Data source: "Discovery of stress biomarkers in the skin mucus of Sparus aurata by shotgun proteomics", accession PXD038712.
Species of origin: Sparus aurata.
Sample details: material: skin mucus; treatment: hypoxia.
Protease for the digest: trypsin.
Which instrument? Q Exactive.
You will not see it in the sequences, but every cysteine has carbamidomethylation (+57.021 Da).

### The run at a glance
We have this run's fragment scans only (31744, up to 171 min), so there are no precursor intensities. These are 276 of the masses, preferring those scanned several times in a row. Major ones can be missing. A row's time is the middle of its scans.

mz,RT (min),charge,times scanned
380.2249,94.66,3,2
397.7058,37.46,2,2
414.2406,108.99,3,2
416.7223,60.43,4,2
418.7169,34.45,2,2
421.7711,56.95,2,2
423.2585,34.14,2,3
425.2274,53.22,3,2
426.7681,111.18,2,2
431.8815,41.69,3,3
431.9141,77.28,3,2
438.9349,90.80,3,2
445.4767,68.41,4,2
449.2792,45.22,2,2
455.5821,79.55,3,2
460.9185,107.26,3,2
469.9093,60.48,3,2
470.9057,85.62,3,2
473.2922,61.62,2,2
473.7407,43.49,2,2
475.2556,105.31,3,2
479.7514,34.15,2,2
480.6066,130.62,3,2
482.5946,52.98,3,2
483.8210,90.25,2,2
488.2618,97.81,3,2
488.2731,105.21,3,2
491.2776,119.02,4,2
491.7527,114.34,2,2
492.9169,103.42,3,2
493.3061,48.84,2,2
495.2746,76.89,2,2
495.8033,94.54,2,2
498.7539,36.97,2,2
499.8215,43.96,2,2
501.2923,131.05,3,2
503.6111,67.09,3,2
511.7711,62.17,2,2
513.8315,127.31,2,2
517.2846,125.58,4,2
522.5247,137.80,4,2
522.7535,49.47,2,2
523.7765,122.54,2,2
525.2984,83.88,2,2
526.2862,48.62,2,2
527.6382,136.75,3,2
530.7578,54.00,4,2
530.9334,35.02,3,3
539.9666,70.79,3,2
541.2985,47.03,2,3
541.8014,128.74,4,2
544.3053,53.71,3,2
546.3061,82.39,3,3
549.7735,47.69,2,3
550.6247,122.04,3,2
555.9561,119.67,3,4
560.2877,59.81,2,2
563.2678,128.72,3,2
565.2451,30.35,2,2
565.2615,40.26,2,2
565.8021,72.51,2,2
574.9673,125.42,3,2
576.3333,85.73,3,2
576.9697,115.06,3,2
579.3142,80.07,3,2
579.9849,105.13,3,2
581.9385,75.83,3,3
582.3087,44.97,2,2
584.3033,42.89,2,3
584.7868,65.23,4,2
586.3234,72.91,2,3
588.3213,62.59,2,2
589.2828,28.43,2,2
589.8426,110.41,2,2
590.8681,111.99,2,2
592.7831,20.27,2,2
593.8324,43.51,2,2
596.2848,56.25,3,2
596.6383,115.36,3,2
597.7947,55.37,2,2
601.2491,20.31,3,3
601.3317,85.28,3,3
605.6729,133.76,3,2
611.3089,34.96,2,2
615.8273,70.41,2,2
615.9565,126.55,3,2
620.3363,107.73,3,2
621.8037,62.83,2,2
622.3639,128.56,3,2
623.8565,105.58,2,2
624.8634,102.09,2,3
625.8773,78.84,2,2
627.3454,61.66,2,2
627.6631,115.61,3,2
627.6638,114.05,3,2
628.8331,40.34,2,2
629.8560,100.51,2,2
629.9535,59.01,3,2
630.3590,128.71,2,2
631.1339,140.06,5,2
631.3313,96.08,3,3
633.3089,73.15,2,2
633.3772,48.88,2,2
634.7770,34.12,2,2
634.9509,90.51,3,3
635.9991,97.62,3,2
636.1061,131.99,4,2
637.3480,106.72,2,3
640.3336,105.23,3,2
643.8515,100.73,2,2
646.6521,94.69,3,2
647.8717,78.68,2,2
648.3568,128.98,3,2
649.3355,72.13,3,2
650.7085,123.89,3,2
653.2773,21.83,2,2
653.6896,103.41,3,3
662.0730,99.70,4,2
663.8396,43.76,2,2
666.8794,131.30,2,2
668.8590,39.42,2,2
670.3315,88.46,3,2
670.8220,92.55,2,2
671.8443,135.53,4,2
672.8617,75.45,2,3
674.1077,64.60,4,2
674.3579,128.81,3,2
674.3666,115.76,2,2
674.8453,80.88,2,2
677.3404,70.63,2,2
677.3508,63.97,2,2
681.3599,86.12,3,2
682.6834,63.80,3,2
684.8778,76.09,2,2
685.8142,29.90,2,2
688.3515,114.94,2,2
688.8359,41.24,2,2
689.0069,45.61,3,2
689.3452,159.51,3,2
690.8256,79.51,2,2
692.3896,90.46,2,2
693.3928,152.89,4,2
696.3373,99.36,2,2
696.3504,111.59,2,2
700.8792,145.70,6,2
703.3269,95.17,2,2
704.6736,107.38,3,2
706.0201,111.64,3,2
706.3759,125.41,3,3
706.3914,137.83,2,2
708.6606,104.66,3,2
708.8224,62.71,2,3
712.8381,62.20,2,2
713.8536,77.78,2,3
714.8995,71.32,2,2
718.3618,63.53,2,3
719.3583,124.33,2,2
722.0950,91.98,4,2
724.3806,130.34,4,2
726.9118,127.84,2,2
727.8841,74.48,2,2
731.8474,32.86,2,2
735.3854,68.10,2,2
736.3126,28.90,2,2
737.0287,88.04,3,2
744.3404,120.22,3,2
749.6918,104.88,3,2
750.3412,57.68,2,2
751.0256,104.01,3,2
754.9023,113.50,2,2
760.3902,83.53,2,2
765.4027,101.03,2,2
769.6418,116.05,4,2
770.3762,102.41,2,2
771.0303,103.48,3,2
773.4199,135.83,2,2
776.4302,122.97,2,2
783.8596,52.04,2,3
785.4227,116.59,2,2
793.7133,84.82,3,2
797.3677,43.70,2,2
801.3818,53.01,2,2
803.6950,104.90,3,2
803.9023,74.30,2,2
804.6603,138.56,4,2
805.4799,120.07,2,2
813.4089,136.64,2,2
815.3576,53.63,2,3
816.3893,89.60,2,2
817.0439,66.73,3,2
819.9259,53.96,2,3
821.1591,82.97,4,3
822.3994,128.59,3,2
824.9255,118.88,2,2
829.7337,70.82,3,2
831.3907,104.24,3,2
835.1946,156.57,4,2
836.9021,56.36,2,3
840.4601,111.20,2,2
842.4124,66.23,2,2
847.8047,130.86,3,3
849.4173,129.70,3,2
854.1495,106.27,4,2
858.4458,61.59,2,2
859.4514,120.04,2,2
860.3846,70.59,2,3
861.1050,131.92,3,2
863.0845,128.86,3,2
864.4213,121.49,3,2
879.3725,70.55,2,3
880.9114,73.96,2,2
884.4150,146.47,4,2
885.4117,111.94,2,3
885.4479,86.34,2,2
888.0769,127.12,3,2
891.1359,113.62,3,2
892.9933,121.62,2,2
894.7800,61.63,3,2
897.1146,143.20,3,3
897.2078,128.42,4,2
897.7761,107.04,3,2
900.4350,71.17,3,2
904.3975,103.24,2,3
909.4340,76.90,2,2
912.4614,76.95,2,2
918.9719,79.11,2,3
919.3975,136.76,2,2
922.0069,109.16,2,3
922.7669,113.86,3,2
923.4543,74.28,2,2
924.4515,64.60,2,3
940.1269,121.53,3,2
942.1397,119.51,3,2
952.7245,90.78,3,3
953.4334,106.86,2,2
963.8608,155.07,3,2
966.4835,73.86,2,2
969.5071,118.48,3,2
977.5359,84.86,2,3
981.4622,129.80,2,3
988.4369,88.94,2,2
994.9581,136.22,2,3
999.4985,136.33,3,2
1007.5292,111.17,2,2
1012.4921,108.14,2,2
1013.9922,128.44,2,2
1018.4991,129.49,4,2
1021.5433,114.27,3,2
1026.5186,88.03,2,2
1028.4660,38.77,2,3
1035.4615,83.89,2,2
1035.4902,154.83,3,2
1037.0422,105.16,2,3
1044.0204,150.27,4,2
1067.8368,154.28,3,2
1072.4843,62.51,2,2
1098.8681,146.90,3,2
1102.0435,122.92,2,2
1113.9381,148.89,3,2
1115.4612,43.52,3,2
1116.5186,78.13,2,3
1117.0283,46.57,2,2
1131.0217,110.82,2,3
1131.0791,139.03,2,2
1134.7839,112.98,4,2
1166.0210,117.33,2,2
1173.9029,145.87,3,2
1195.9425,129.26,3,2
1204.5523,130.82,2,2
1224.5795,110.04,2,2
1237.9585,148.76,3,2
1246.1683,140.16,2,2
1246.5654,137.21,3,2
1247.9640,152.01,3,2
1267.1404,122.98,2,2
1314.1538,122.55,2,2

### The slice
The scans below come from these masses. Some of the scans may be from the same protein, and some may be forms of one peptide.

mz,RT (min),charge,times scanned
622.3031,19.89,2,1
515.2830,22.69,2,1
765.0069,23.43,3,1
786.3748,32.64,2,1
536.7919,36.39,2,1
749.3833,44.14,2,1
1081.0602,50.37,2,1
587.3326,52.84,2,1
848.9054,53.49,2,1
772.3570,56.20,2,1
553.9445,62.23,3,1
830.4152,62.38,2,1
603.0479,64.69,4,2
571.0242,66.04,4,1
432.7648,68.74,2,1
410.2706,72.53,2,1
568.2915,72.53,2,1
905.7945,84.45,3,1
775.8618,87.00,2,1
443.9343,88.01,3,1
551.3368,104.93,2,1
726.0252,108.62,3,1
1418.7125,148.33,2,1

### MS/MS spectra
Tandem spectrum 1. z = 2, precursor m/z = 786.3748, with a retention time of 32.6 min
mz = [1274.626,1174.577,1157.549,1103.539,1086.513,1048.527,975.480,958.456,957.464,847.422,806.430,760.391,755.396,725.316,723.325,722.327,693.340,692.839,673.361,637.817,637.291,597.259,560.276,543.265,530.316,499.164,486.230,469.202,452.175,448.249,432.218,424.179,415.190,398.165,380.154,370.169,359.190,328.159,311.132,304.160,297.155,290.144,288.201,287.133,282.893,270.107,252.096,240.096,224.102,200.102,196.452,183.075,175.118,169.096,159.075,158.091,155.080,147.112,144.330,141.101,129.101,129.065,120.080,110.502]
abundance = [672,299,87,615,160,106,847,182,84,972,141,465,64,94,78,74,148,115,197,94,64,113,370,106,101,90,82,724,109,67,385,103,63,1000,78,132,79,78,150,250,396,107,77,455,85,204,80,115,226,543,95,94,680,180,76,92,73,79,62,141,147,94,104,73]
Peptide: [-17.0265]-QSAQAQQSSLQQER - almost certain, 99%
From: Huntingtin-interacting protein 1-related protein (HIP1R, A0A671UVC0)
Identified fragments:
158.091: y1-NH3+
159.075: SA internal
175.118: y1+
200.102: AQ internal
252.096: b3-H2O+
270.107: b3+
287.133: y2-NH3+
304.160: y2+
328.159: QAQ internal
370.169: a4+
380.154: b4-H2O+
398.165: b4+
415.190: y3-NH3+
432.218: y3+
452.175: b5-NH3+
469.202: b5+
543.265: y9-H2O++
560.276: y4+
597.259: b6+
673.361: y5+
725.316: b7+
760.391: y6+
847.422: y7+
957.464: y8-H2O+
958.456: y8-NH3+
975.480: y8+
1086.513: y9-NH3+
1103.539: y9+
1157.549: y10-NH3+
1174.577: y10+

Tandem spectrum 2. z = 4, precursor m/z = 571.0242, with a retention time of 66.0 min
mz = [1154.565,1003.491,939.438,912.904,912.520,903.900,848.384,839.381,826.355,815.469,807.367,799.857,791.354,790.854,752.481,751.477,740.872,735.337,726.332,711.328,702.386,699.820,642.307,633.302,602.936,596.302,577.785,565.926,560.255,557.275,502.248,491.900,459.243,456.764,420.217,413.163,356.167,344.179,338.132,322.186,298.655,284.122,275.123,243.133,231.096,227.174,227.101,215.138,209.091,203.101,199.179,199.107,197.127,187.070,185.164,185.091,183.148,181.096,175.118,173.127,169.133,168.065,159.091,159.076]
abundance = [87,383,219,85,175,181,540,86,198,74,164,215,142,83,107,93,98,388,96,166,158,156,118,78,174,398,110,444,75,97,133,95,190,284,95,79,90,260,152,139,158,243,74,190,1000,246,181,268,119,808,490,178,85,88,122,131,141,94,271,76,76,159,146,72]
Peptide: TELIEPEADESKLDDHHFR - almost certain, 99%
From: SERPINE1 mRNA binding protein 1a (SERBP1, A0A671W122)
Identified fragments:
159.076: AD-CO internal
175.118: y1+
187.070: AD internal
199.107: EP-CO internal
199.179: LI-CO internal
203.101: a2+
209.091: EP-H2O internal
215.138: EL-CO internal
227.101: EP internal
227.174: LI internal
231.096: b2+
243.133: EL internal
275.123: HH internal
298.655: y4++
322.186: y2+
344.179: b3+
356.167: y5++
413.163: PEAD internal
459.243: y3+
565.926: y14+++
577.785: y9++
596.302: y4+
633.302: y10-H2O++
642.307: y10++
699.820: y11++
711.328: y5+
726.332: y12-H2O++
735.337: y12++
790.854: y13-H2O++
791.354: y13-H2O++ M+1
799.857: y13++
826.355: y6+
839.381: y14-H2O++
848.384: y14++
903.900: y15-H2O++
912.904: y15++
939.438: y7+
1154.565: y9+

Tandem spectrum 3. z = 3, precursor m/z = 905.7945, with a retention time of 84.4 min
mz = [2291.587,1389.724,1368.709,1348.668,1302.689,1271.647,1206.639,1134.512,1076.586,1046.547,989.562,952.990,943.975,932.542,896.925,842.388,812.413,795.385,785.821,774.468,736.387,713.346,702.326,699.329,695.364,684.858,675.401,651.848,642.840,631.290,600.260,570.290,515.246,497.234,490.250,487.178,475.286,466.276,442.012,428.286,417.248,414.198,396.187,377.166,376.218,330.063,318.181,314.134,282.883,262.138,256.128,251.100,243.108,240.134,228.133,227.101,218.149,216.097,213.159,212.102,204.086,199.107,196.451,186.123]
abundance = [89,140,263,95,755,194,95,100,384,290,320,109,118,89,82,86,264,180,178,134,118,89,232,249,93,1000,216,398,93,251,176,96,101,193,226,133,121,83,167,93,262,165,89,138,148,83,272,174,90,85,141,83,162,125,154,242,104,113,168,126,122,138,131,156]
Peptide: VLNQDELPSTQTSPESGGTVTVVSAAK - almost certain, 99%
From: Chromodomain-helicase-DNA-binding protein 8 (CHD8, A0A671XYC6)
Identified fragments:
213.159: b2+
216.097: GGT internal
218.149: y2+
314.134: SPE internal
376.218: y4+
414.198: PSTQ internal
475.286: y5+
487.178: NQDE internal
515.246: PSTQT internal
570.290: b5+
642.840: y14-H2O++
651.848: y14++
675.401: y7+
695.364: y15++
699.329: b6+
774.468: y8+
795.385: b7-NH3+
812.413: b7+
932.542: y10+
943.975: y20-NH3++
989.562: y11+
1076.586: y12+
1302.689: y14+
1389.724: y15+

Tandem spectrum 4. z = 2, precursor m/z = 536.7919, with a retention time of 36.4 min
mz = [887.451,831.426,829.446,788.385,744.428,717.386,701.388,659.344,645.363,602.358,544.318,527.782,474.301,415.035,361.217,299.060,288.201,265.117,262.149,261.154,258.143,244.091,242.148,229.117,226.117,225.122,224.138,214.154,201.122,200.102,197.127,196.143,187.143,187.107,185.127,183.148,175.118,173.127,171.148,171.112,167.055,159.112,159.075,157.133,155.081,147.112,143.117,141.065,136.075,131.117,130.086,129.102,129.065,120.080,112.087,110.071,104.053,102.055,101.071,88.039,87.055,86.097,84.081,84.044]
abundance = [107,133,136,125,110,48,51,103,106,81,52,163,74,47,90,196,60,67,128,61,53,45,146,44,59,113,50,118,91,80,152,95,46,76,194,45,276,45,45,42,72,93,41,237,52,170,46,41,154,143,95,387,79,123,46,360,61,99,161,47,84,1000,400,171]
Peptide: ALVENEQLR via the M+1 peak - more likely than not, 70%
From: Huntingtin-interacting protein 1-related protein (HIP1R, A0A671UVC0), if the peptide is right
Identified fragments:
84.044: E-H2O immonium
86.097: L/I immonium
87.055: N immonium
101.071: Q immonium
102.055: E immonium
112.087: R-NH3 immonium
157.133: a2+
175.118: y1+
185.127: b2+
288.201: y2+
527.782: parent-NH3++
659.344: y5+
788.385: y6+
887.451: y7+

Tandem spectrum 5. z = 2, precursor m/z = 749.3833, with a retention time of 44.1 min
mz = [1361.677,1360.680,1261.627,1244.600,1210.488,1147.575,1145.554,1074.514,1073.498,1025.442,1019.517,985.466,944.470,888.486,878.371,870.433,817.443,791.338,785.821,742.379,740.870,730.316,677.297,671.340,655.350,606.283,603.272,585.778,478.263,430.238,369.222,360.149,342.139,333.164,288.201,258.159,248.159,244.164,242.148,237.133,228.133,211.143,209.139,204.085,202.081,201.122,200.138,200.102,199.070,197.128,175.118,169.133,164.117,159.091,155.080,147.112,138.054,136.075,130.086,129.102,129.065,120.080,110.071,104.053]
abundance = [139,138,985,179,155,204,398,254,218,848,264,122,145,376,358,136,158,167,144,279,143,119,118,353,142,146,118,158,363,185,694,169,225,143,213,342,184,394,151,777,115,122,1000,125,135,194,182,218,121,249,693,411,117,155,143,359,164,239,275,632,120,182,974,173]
Peptide: HVNQMAANVVASTR - almost certain, 99%
From: Huntingtin-interacting protein 1-related protein (HIP1R, A0A671UVC0)
Identified fragments:
104.053: M immonium
110.071: H immonium
175.118: y1+
209.139: a2+
237.133: b2+
258.159: y2-H2O+
333.164: b3-H2O+
740.870: parent-NH3++
817.443: y8+
888.486: y9+
1019.517: y10+
1147.575: y11+
1244.600: y12-NH3+
1261.627: y12+
1360.680: y13+
1361.677: y13+ M+1

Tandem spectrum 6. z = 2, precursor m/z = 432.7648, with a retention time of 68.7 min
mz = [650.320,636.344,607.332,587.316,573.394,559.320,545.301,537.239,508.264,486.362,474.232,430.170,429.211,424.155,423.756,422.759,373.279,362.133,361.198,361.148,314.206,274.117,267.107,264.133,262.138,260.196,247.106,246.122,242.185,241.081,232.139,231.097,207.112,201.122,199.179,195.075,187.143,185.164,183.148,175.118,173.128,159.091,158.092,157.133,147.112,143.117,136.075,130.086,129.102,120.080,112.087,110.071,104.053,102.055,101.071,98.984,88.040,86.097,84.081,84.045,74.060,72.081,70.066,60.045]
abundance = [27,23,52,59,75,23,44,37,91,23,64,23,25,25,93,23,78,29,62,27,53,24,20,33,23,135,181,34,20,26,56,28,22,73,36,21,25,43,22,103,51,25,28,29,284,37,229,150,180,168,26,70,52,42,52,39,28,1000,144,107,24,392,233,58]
Peptide: QYSLLLK - almost certain, 99%
From: Basic leucine zipper and W2 domains 1a (BZW1, A0A671YUH8)
Identified fragments:
60.045: S immonium
84.045: Q-NH3 immonium
84.081: K-NH3 immonium
86.097: L/I immonium
101.071: a1+
129.102: y1-H2O+
130.086: y1-NH3+
136.075: Y immonium
147.112: y1+
173.128: SL-CO internal
201.122: SL internal
242.185: y2-H2O+
260.196: y2+
264.133: a2+
274.117: b2-H2O+
314.206: SLL internal
361.148: b3-H2O+
362.133: b3-NH3+
373.279: y3+
423.756: parent-H2O++
474.232: b4-H2O+
486.362: y4+
573.394: y5+
587.316: b5-H2O+

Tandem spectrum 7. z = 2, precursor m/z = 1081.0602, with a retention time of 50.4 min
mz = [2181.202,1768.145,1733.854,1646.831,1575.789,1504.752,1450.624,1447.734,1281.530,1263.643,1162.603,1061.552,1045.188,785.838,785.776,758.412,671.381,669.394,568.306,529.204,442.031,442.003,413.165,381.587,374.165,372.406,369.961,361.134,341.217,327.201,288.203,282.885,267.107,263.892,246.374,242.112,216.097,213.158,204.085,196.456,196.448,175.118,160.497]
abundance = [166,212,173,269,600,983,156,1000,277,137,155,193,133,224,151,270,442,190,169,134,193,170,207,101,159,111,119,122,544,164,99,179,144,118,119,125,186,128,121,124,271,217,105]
Peptide: VINTSAAGPSTTTTTSPSQAIR - almost certain, 99%
From: Chromodomain-helicase-DNA-binding protein 8 (CHD8, A0A671XYC6)
Identified fragments:
175.118: y1+
213.158: b2+
216.097: NT internal
242.112: GPS internal
288.203: y2+
327.201: b3+
374.165: NTSA internal
568.306: b6-H2O+
671.381: y6+
758.412: y7+
1061.552: y10+
1162.603: y11+
1263.643: y12+
1447.734: y14+
1504.752: y15+
1575.789: y16+
1646.831: y17+
1733.854: y18+

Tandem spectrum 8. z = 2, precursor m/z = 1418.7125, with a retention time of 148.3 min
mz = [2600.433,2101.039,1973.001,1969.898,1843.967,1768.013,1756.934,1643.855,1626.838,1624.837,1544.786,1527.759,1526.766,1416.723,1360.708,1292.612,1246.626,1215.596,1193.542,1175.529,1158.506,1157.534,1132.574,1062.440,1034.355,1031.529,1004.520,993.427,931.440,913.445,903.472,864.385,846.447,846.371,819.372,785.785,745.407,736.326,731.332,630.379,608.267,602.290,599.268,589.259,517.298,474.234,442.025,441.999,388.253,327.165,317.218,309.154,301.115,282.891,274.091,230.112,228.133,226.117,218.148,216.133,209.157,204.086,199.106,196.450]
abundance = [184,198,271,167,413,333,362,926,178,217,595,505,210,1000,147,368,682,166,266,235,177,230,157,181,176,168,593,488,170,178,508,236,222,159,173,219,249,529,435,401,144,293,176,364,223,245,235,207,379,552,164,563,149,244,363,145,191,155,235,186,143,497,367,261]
Peptide: FDPTQFQESIVQGLNQTGTDLEAVAK - highly likely, 90%
From: Basic leucine zipper and W2 domains 1a (BZW1, A0A671YUH8)
Identified fragments:
199.106: PT internal
218.148: y2+
228.133: VQ internal
230.112: TQ internal
309.154: PTQ-H2O internal
317.218: y3+
327.165: PTQ internal
388.253: y4+
474.234: PTQF internal
517.298: y5+
589.259: b5+
602.290: PTQFQ internal
630.379: y6+
731.332: PTQFQE internal
736.326: b6+
745.407: y7+
846.371: b7-H2O+
846.447: y8+
864.385: b7+
903.472: y9+
993.427: b8+
1004.520: y10+
1062.440: b9-H2O+
1132.574: y11+
1175.529: b10-H2O+
1193.542: b10+
1246.626: y12+
1292.612: b11+
1416.723: y14+
1526.766: y15-H2O+
1527.759: y15-NH3+
1544.786: y15+
1626.838: y16-NH3+
1643.855: y16+
1756.934: y17+
1843.967: y18+
1973.001: y19+

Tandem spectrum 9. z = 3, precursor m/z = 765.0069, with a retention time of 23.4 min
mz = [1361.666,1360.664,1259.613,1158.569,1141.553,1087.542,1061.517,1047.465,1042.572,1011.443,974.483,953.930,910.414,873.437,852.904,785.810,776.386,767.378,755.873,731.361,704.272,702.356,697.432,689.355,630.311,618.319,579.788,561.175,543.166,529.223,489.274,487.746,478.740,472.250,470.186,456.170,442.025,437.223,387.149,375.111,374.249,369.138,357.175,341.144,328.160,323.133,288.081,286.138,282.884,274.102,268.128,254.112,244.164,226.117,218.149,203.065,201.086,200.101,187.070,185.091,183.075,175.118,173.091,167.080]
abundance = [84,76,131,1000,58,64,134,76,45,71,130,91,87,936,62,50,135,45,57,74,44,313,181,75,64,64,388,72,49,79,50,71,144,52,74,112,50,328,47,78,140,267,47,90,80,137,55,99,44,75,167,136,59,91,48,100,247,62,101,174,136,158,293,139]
Peptide: EAADSDGDATTTPSTPSAEDAKR - almost certain, 99%
From: H/ACA ribonucleoprotein complex subunit DKC1 (dkc1, A0A671YGE6)
Identified fragments:
167.080: PS-H2O internal
173.091: a2+
175.118: y1+
183.075: b2-H2O+
185.091: PS internal
187.070: AD internal
201.086: b2+
203.065: DS internal
254.112: b3-H2O+
268.128: TPS-H2O internal
274.102: ADS internal
286.138: TPS internal
288.081: DGD internal
357.175: TPSA internal
369.138: b4-H2O+
374.249: y3+
375.111: DSDG internal
387.149: b4+
437.223: y8++
456.170: b5-H2O+
472.250: y4-NH3+
478.740: y9-H2O++
487.746: y9++
489.274: y4+
579.788: y11++
618.319: y5+
630.311: y12++
689.355: y6+
731.361: y14++
776.386: y7+
852.904: y17++
873.437: y8+
910.414: y18++
953.930: y19++
974.483: y9+
1011.443: y20++
1061.517: y10+
1158.569: y11+
1259.613: y12+
1360.664: y13+
1361.666: y13+ M+1

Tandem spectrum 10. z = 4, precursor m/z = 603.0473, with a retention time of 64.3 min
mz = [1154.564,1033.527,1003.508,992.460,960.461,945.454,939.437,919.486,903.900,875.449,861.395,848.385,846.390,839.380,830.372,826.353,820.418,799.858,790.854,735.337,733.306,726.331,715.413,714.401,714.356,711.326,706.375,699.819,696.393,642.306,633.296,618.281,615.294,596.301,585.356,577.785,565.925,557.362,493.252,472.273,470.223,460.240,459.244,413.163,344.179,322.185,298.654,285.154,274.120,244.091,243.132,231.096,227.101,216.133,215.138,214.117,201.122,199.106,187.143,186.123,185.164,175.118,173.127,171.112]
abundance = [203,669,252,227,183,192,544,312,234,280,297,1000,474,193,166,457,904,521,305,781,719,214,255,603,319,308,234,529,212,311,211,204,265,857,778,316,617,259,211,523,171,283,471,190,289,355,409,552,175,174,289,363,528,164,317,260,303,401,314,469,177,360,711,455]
Relative to scan 2, this peptide measures about 128.09 Da heavier. Shared peaks include scan 2's y9+, y9++, y10++, y11++, y12++, y13++, y14++ and y14+++. Moved by the same mass: scan 2's b3+ to 472.273 (b4+ here).
Peptide: KTELIEPEADESKLDDHHFR - almost certain, 99%
From: SERPINE1 mRNA binding protein 1a (SERBP1, A0A671W122)
Identified fragments:
175.118: y1+
199.106: EP-CO internal
215.138: EL-CO internal
216.133: SK internal
227.101: EP internal
231.096: TE internal
243.132: EL internal
298.654: y4++
322.185: y2+
344.179: TEL internal
413.163: PEAD internal
459.244: y3+
470.223: y7++
472.273: b4+
557.362: a5+
565.925: y14+++
577.785: y9++
585.356: b5+
596.301: y4+
633.296: y10-H2O++
642.306: y10++
696.393: b6-H2O+
699.819: y11++
711.326: y5+
714.401: b6+
726.331: y12-H2O++
735.337: y12++
790.854: y13-H2O++
799.858: y13++
826.353: y6+
839.380: y14-H2O++
848.385: y14++
903.900: y15-H2O++
939.437: y7+
1154.564: y9+

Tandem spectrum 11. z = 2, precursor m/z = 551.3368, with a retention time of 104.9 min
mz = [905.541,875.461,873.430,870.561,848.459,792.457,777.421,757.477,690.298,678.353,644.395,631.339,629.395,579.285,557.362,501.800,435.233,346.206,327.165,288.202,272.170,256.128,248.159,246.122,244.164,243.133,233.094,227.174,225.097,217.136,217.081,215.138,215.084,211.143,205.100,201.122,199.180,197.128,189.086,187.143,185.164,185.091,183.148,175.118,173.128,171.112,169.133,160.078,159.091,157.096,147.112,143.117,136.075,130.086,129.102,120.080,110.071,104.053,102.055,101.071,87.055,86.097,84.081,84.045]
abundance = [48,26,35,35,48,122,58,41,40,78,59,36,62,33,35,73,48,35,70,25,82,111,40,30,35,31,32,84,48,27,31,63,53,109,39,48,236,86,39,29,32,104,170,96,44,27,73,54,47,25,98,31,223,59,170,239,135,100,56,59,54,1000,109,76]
Peptide: VPLYGLLQAK - almost certain, 99%
From: AVL9 homolog (S. cerevisiase) (AVL9, A0A671YAQ2)
Identified fragments:
84.045: Q-NH3 immonium
84.081: K-NH3 immonium
86.097: L/I immonium
101.071: Q immonium
129.102: y1-H2O+
130.086: y1-NH3+
136.075: Y immonium
147.112: y1+
169.133: a2+
197.128: b2+
201.122: y2-NH3+
346.206: y3+
501.800: y9++
629.395: y6+
792.457: y7+
905.541: y8+

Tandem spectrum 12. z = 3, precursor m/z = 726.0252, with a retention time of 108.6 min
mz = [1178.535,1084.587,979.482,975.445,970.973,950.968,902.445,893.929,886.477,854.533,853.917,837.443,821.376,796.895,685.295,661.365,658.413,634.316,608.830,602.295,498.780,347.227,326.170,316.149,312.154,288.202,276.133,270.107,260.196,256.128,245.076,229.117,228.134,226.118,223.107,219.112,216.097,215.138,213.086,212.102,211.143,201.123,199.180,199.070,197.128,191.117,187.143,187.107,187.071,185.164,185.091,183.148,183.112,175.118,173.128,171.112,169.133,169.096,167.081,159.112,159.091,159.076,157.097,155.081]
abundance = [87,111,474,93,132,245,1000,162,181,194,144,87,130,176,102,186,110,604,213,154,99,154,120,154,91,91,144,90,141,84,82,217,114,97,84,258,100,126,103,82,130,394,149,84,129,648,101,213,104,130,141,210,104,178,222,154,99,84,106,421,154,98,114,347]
Peptide: AFGPPNGGFDDRDLQIESLK - highly likely, 90%
From: Huntingtin-interacting protein 1-related protein (HIP1R, A0A671UVC0)
Identified fragments:
191.117: a2+
219.112: b2+
260.196: y2+
276.133: b3+
347.227: y3+
608.830: y10++
634.316: y17+++
796.895: y14++
853.917: y15++
893.929: y16-NH3++
902.445: y16++
950.968: y17++
970.973: y18-NH3++
979.482: y18++
1084.587: y9-NH3+

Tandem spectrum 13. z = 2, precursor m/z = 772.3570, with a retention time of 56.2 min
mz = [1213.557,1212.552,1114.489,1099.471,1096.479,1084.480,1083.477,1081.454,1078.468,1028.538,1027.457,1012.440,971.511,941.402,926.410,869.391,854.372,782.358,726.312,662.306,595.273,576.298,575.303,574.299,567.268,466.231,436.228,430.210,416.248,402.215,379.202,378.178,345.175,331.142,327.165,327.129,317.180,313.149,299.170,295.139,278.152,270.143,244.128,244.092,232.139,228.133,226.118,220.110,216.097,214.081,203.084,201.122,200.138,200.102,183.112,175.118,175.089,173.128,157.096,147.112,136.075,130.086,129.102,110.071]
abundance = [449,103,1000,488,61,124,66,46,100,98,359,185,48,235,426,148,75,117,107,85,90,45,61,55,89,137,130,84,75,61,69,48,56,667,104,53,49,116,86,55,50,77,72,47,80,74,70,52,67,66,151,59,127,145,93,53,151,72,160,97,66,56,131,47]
Peptide: MAQVSTGSSQMGFGR - almost certain, 99%
From: Epsin 2 (EPN2, A0A671YPJ9)
Identified fragments:
175.089: a2+
175.118: y1+
200.102: AQ internal
200.138: QV-CO internal
203.084: b2+
216.097: SQ internal
228.133: QV internal
232.139: y2+
299.170: AQV internal
331.142: b3+
345.175: VSTG internal
402.215: a4+
430.210: b4+
436.228: y4+
567.268: y5+
662.306: y13-H2O++
782.358: y7+
869.391: y8+
926.410: y9+
1027.457: y10+
1096.479: y11-H2O+
1114.489: y11+
1213.557: y12+

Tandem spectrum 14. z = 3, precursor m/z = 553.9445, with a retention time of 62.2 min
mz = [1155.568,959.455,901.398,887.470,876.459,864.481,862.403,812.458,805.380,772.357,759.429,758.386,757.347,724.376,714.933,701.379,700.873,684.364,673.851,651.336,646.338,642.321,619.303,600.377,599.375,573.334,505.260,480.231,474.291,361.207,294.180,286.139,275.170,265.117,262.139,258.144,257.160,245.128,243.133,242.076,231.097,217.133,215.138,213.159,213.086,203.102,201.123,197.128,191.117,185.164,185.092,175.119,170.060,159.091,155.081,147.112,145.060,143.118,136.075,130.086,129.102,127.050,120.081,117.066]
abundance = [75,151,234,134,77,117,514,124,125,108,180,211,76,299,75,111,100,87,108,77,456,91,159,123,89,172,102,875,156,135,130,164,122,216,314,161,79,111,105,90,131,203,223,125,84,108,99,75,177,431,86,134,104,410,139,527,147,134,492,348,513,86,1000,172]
Peptide: GSDVRQEELGDLVDK - almost certain, 99%
From: Huntingtin-interacting protein 1-related protein (HIP1R, A0A671UVC0)
Identified fragments:
117.066: a2+
127.050: b2-H2O+
129.102: y1-H2O+
130.086: y1-NH3+
145.060: b2+
147.112: y1+
242.076: b3-H2O+
262.139: y2+
286.139: LGD internal
361.207: y3+
474.291: y4+
646.338: y6+
651.336: y11++
700.873: y12++
701.379: y12++ M+1
758.386: y13++
759.429: y7+
772.357: b7+
901.398: b8+
Probably co-isolated: FPGWNTEQK, charge 2, m/z 553.77; its peaks: b2+ 245.128, y2+ 275.170, y4+ 505.260, y5+ 619.303, y6+ 805.380, y7+ 862.403, y8+ 959.455

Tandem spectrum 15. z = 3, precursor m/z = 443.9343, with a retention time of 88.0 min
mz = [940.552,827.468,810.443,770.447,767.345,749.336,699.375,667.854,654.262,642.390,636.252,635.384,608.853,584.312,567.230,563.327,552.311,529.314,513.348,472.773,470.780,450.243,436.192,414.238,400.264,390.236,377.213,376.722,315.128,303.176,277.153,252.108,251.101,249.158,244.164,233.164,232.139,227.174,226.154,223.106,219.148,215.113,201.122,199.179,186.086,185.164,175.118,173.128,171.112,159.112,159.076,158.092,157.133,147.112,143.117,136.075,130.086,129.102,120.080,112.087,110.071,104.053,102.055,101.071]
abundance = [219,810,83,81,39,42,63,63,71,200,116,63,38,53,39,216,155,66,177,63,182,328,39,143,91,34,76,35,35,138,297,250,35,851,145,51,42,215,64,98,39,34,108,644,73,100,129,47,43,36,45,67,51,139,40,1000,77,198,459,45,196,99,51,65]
Peptide: ILYLGQELRPK - almost certain, 99%
From: Huntingtin-interacting protein 1-related protein (HIP1R, A0A671UVC0)
Identified fragments:
101.071: Q immonium
102.055: E immonium
112.087: R-NH3 immonium
129.102: y1-H2O+
130.086: y1-NH3+
136.075: Y immonium
143.117: LG-CO internal
147.112: y1+
158.092: GQ-CO internal
171.112: LG internal
186.086: GQ internal
199.179: a2+
226.154: y2-H2O+
227.174: b2+
244.164: y2+
249.158: LY-CO internal
277.153: LY internal
315.128: GQE internal
376.722: y6-H2O++
377.213: y6-NH3++
390.236: b3+
400.264: y3+
414.238: y7++
470.780: y8++
513.348: y4+
552.311: y9++
608.853: y10++
642.390: y5+
770.447: y6+
810.443: y7-NH3+
827.468: y7+
940.552: y8+
Probably co-isolated: HNPSMSILFAGR, charge 3, m/z 443.90; its peaks: y1+ 175.118, y2+ 232.139, b2+ 252.108, y3+ 303.176, b4+ 436.192, y4+ 450.243, y5+ 563.327, b5+ 567.230, b6+ 654.262, b7+ 767.345

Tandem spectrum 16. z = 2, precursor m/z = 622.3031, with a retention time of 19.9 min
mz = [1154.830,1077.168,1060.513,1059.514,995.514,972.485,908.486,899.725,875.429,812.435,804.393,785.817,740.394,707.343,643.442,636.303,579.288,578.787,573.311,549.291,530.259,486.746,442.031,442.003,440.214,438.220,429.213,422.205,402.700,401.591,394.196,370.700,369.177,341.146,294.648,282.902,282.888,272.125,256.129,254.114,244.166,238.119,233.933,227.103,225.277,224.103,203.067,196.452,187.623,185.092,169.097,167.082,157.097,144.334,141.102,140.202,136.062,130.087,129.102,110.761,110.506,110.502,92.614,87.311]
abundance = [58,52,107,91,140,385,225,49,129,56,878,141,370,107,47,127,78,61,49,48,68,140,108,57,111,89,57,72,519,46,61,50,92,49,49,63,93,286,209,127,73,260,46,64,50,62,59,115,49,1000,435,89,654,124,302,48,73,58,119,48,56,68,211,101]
Peptide: SPSPAPAGTM[+15.9949]SPK - almost certain, 99%
From: Huntingtin-interacting protein 1-related protein (HIP1R, A0A671UVC0)
Identified fragments:
129.102: y1-H2O+
130.087: y1-NH3+
141.102: PA-CO internal
157.097: a2+
167.082: b2-H2O+
169.097: PA internal
185.092: b2+
238.119: SPA-H2O internal
244.166: y2+
254.114: b3-H2O+
256.129: SPA internal
272.125: b3+
369.177: b4+
370.700: y8-CH4SO++
402.700: y8++
422.205: b5-H2O+
429.213: y9-H2O++
438.220: y9++
440.214: b5+
486.746: y10++
530.259: y11++
578.787: y12++
579.288: y5+
636.303: y6+
707.343: y7+
740.394: y8-CH4SO+
804.393: y8+
875.429: y9+
908.486: y10-CH4SO+
972.485: y10+
995.514: y11-CH4SO+
1059.514: y11+
1060.513: y11+ M+1

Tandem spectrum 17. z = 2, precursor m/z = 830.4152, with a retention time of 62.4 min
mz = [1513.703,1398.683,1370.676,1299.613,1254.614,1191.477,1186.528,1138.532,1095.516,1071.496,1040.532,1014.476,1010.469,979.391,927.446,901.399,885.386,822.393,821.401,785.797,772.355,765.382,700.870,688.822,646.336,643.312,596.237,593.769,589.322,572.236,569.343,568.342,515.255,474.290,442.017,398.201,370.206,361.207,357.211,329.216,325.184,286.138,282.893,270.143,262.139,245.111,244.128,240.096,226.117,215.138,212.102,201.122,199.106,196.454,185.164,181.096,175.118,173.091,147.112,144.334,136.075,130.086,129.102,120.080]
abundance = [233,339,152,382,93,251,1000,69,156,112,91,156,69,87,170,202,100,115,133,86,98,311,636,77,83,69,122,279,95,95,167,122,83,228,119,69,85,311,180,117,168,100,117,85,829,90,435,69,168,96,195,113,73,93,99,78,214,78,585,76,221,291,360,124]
The same neutral mass as scan 14, at another charge and at about the same time. Recurring here: scan 14's b7+, b8+, y1+, y2+, y3+, y4+, y6+ and y12++.
Peptide: GSDVRQEELGDLVDK - almost certain, 99%
From: Huntingtin-interacting protein 1-related protein (HIP1R, A0A671UVC0)
Identified fragments:
129.102: y1-H2O+
130.086: y1-NH3+
147.112: y1+
244.128: y2-H2O+
245.111: y2-NH3+
262.139: y2+
286.138: LGD internal
361.207: y3+
474.290: y4+
515.255: b5+
589.322: y5+
593.769: b11++
643.312: b6+
646.336: y6+
700.870: y12++
772.355: b7+
821.401: parent-H2O++
901.399: b8+
1014.476: b9+
1071.496: b10+
1186.528: b11+
1299.613: b12+
1398.683: b13+
1513.703: b14+

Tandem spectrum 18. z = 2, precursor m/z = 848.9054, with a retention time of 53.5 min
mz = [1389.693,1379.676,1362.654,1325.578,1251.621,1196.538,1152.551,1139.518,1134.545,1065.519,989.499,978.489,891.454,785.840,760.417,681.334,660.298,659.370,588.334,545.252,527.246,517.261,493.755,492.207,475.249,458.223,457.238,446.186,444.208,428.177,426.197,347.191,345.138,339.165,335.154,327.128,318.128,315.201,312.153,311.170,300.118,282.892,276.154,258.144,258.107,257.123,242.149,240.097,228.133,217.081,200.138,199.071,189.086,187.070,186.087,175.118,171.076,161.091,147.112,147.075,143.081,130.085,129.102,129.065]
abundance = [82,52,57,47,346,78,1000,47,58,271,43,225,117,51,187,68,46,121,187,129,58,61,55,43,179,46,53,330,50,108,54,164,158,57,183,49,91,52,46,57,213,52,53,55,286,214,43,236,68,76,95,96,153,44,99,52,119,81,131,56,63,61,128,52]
Peptide: TSEQVSSSMTALQAEK - almost certain, 99%
From: Huntingtin-interacting protein 1-related protein (HIP1R, A0A671UVC0)
Identified fragments:
129.102: y1-H2O+
130.085: y1-NH3+
147.112: y1+
161.091: a2+
171.076: b2-H2O+
189.086: b2+
199.071: SE-H2O internal
200.138: QV-CO internal
217.081: SE internal
228.133: QV internal
240.097: EQ-H2O internal
242.149: LQ internal
258.107: EQ internal
258.144: y2-H2O+
276.154: y2+
300.118: b3-H2O+
318.128: b3+
327.128: SEQ-H2O internal
345.138: SEQ internal
347.191: y3+
428.177: b4-H2O+
444.208: SEQV internal
446.186: b4+
457.238: y4-H2O+
458.223: y4-NH3+
475.249: y4+
517.261: a5+
527.246: b5-H2O+
545.252: b5+
588.334: y5+
659.370: y6+
681.334: y13-H2O++
760.417: y7+
891.454: y8+
978.489: y9+
1065.519: y10+
1134.545: y11-H2O+
1152.551: y11+
1251.621: y12+
1362.654: y13-NH3+
1379.676: y13+

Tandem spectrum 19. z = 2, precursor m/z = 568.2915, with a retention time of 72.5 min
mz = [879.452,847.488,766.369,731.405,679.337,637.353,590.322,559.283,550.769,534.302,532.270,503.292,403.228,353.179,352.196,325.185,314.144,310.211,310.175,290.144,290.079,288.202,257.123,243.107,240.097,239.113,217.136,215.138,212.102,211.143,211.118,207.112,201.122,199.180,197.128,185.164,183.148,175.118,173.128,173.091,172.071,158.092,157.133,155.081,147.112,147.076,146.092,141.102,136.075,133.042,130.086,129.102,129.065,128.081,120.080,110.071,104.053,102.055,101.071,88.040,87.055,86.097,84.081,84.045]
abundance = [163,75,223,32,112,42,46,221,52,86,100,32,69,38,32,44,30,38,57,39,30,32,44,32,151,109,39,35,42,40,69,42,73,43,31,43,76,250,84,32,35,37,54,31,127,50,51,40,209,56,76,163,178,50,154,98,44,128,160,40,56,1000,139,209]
Peptide: QQLSFEIDR - almost certain, 99%
From: Huntingtin-interacting protein 1-related protein (HIP1R, A0A671UVC0)
Identified fragments:
84.045: E-H2O immonium
86.097: L/I immonium
88.040: D immonium
101.071: a1+
102.055: E immonium
120.080: F immonium
158.092: y1-NH3+
173.128: LS-CO internal
175.118: y1+
201.122: LS internal
239.113: b2-H2O+
240.097: b2-NH3+
257.123: b2+
290.144: y2+
352.196: b3-H2O+
353.179: b3-NH3+
403.228: y3+
532.270: y4+
559.283: parent-H2O++
679.337: y5+
766.369: y6+
879.452: y7+

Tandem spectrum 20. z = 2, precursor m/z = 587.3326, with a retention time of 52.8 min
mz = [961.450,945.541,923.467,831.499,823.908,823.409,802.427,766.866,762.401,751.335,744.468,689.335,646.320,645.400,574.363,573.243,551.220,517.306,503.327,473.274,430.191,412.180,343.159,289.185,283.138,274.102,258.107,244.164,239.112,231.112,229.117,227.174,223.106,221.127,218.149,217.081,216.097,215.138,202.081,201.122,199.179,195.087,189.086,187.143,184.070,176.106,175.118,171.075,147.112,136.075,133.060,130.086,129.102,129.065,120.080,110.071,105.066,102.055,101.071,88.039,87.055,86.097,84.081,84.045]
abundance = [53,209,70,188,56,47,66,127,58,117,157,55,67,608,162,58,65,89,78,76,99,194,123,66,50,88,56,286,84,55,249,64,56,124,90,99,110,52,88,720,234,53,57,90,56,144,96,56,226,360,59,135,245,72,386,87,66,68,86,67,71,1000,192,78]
Peptide: DINSVAASLRK - almost certain, 99%
From: Basic leucine zipper and W2 domains 1a (BZW1, A0A671YUH8)
Identified fragments:
84.081: K-NH3 immonium
86.097: L/I immonium
87.055: N immonium
88.039: a1+
129.102: y1-H2O+
130.086: y1-NH3+
147.112: y1+
184.070: NS-H2O internal
201.122: a2+
202.081: NS internal
229.117: b2+
343.159: b3+
412.180: b4-H2O+
430.191: b4+
473.274: y9++
503.327: y4+
574.363: y5+
645.400: y6+
744.468: y7+
831.499: y8+
945.541: y9+

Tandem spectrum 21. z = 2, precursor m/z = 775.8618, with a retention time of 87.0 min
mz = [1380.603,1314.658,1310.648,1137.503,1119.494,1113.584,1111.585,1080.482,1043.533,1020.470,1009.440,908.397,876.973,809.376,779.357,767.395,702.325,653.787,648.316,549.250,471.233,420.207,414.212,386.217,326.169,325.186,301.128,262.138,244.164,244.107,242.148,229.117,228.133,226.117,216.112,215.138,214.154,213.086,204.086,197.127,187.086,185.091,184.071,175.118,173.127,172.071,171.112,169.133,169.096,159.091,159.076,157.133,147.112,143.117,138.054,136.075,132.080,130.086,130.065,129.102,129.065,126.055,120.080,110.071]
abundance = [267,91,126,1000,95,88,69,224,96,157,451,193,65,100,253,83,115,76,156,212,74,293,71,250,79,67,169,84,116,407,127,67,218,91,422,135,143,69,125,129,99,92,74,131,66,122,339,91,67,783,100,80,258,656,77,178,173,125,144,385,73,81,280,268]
Peptide: AVGWGATEMVESADK - almost certain, 99%
From: Huntingtin-interacting protein 1-related protein (HIP1R, A0A671UVC0)
Identified fragments:
129.065: GA internal
129.102: y1-H2O+
130.086: y1-NH3+
143.117: a2+
147.112: y1+
159.076: SA internal
159.091: W immonium
171.112: b2+
216.112: GW-CO internal
228.133: b3+
229.117: VE internal
244.107: GW internal
262.138: y2+
301.128: GWG internal
386.217: a4+
414.212: b4+
420.207: y4+
471.233: b5+
549.250: y5+
648.316: y6+
653.787: y12-NH3++
779.357: y7+
908.397: y8+
1009.440: y9+
1080.482: y10+
1119.494: y11-H2O+
1137.503: y11+
1380.603: y13+

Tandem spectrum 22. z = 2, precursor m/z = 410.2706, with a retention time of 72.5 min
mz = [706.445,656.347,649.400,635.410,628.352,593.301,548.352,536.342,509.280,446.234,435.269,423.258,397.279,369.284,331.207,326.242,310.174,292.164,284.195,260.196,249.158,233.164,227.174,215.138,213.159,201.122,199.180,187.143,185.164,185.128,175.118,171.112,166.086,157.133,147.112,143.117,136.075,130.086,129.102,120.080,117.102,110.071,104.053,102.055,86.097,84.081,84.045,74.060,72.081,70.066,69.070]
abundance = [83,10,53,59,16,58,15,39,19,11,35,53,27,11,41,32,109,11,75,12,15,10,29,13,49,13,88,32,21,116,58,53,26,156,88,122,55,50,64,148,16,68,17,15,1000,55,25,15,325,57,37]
Peptide: IAVLLYK - almost certain, 99%
From: Basic leucine zipper and W2 domains 1a (BZW1, A0A671YUH8)
Identified fragments:
72.081: V immonium
84.081: K-NH3 immonium
86.097: L/I immonium
129.102: y1-H2O+
130.086: y1-NH3+
136.075: Y immonium
143.117: AV-CO internal
147.112: y1+
157.133: a2+
171.112: AV internal
185.128: b2+
185.164: VL-CO internal
199.180: LL-CO internal
213.159: VL internal
227.174: LL internal
284.195: b3+
292.164: y2-H2O+
310.174: y2+
326.242: VLL internal
369.284: a4+
397.279: b4+
423.258: y3+
536.342: y4+
635.410: y5+
706.445: y6+

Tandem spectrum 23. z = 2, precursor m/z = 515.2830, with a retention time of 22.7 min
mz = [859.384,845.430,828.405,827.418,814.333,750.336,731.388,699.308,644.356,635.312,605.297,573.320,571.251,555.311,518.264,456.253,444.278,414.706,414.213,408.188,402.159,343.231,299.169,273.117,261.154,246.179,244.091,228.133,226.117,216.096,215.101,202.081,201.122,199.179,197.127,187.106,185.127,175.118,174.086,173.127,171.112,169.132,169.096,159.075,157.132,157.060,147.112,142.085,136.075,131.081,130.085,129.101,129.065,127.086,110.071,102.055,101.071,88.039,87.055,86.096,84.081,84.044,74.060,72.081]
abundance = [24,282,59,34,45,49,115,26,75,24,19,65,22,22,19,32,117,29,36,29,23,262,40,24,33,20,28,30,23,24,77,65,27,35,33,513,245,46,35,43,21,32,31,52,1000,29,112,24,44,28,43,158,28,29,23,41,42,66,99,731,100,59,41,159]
Peptide: AINSAETPVK - almost certain, 99%
From: Huntingtin-interacting protein 1-related protein (HIP1R, A0A671UVC0)
Identified fragments:
72.081: V immonium
74.060: T immonium
84.044: E-H2O immonium
84.081: K-NH3 immonium
86.096: L/I immonium
87.055: N immonium
102.055: E immonium
129.101: y1-H2O+
130.085: y1-NH3+
131.081: SA-CO internal
147.112: y1+
157.132: a2+
159.075: SA internal
169.132: PV-CO internal
174.086: NS-CO internal
185.127: b2+
197.127: PV internal
202.081: NS internal
228.133: IN internal
246.179: y2+
273.117: NSA internal
299.169: b3+
343.231: y3+
402.159: NSAE internal
414.213: y8-H2O++
414.706: y8-NH3++
444.278: y4+
555.311: y5-H2O+
573.320: y5+
644.356: y6+
731.388: y7+
827.418: y8-H2O+
828.405: y8-NH3+
845.430: y8+
Probably co-isolated: DVDGAYM[+15.9949]NK, charge 2, m/z 514.72; its peaks: b2+ 215.101, y2+ 261.154, y3+ 408.188, y4+ 571.251, y6+ 699.308, y7+ 814.333

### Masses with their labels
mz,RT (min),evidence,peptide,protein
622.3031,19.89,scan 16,SPSPAPAGTM[+15.9949]SPK,HIP1R
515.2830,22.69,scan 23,AINSAETPVK,HIP1R
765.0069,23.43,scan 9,EAADSDGDATTTPSTPSAEDAKR,dkc1
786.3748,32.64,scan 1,[-17.0265]-QSAQAQQSSLQQER,HIP1R
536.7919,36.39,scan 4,ALVENEQLR via the M+1 peak (uncertain),"HIP1R, if the peptide is right"
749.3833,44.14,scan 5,HVNQMAANVVASTR,HIP1R
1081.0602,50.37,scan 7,VINTSAAGPSTTTTTSPSQAIR,CHD8
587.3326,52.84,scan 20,DINSVAASLRK,BZW1
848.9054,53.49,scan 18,TSEQVSSSMTALQAEK,HIP1R
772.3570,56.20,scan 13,MAQVSTGSSQMGFGR,EPN2
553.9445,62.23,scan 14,GSDVRQEELGDLVDK,HIP1R
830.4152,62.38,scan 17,GSDVRQEELGDLVDK,HIP1R
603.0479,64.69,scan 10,KTELIEPEADESKLDDHHFR,SERBP1
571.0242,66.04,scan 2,TELIEPEADESKLDDHHFR,SERBP1
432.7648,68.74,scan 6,QYSLLLK,BZW1
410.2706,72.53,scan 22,IAVLLYK,BZW1
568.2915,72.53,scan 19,QQLSFEIDR,HIP1R
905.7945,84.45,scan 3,VLNQDELPSTQTSPESGGTVTVVSAAK,CHD8
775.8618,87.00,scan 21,AVGWGATEMVESADK,HIP1R
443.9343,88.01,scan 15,ILYLGQELRPK,HIP1R
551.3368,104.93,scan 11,VPLYGLLQAK,AVL9
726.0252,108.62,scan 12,AFGPPNGGFDDRDLQIESLK,HIP1R
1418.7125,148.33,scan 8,FDPTQFQESIVQGLNQTGTDLEAVAK,BZW1

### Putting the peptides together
- Scans 1, 5, 12, 14, 15, 16, 17, 18, 19, 21 and 23: 10 peptides of Huntingtin-interacting protein 1-related protein (HIP1R, A0A671UVC0). These scans cover residues 38-47, 343-362, 492-500, 552-567, 586-599, 771-796, 880-894, 943-956 and 1027-1039 of its 1069 residues. Scan 4 may belong here too.
- Scans 2 and 10: 2 peptides of SERPINE1 mRNA binding protein 1a (SERBP1, A0A671W122). These scans cover residues 303-322 of its 406 residues.
- Scans 3 and 7: 2 peptides of Chromodomain-helicase-DNA-binding protein 8 (CHD8, A0A671XYC6). These scans cover residues 460-481 and 526-552 of its 2560 residues.
- Scans 6, 8, 20 and 22: 4 peptides of Basic leucine zipper and W2 domains 1a (BZW1, A0A671YUH8). These scans cover residues 90-115, 261-271, 384-390 and 423-429 of its 480 residues.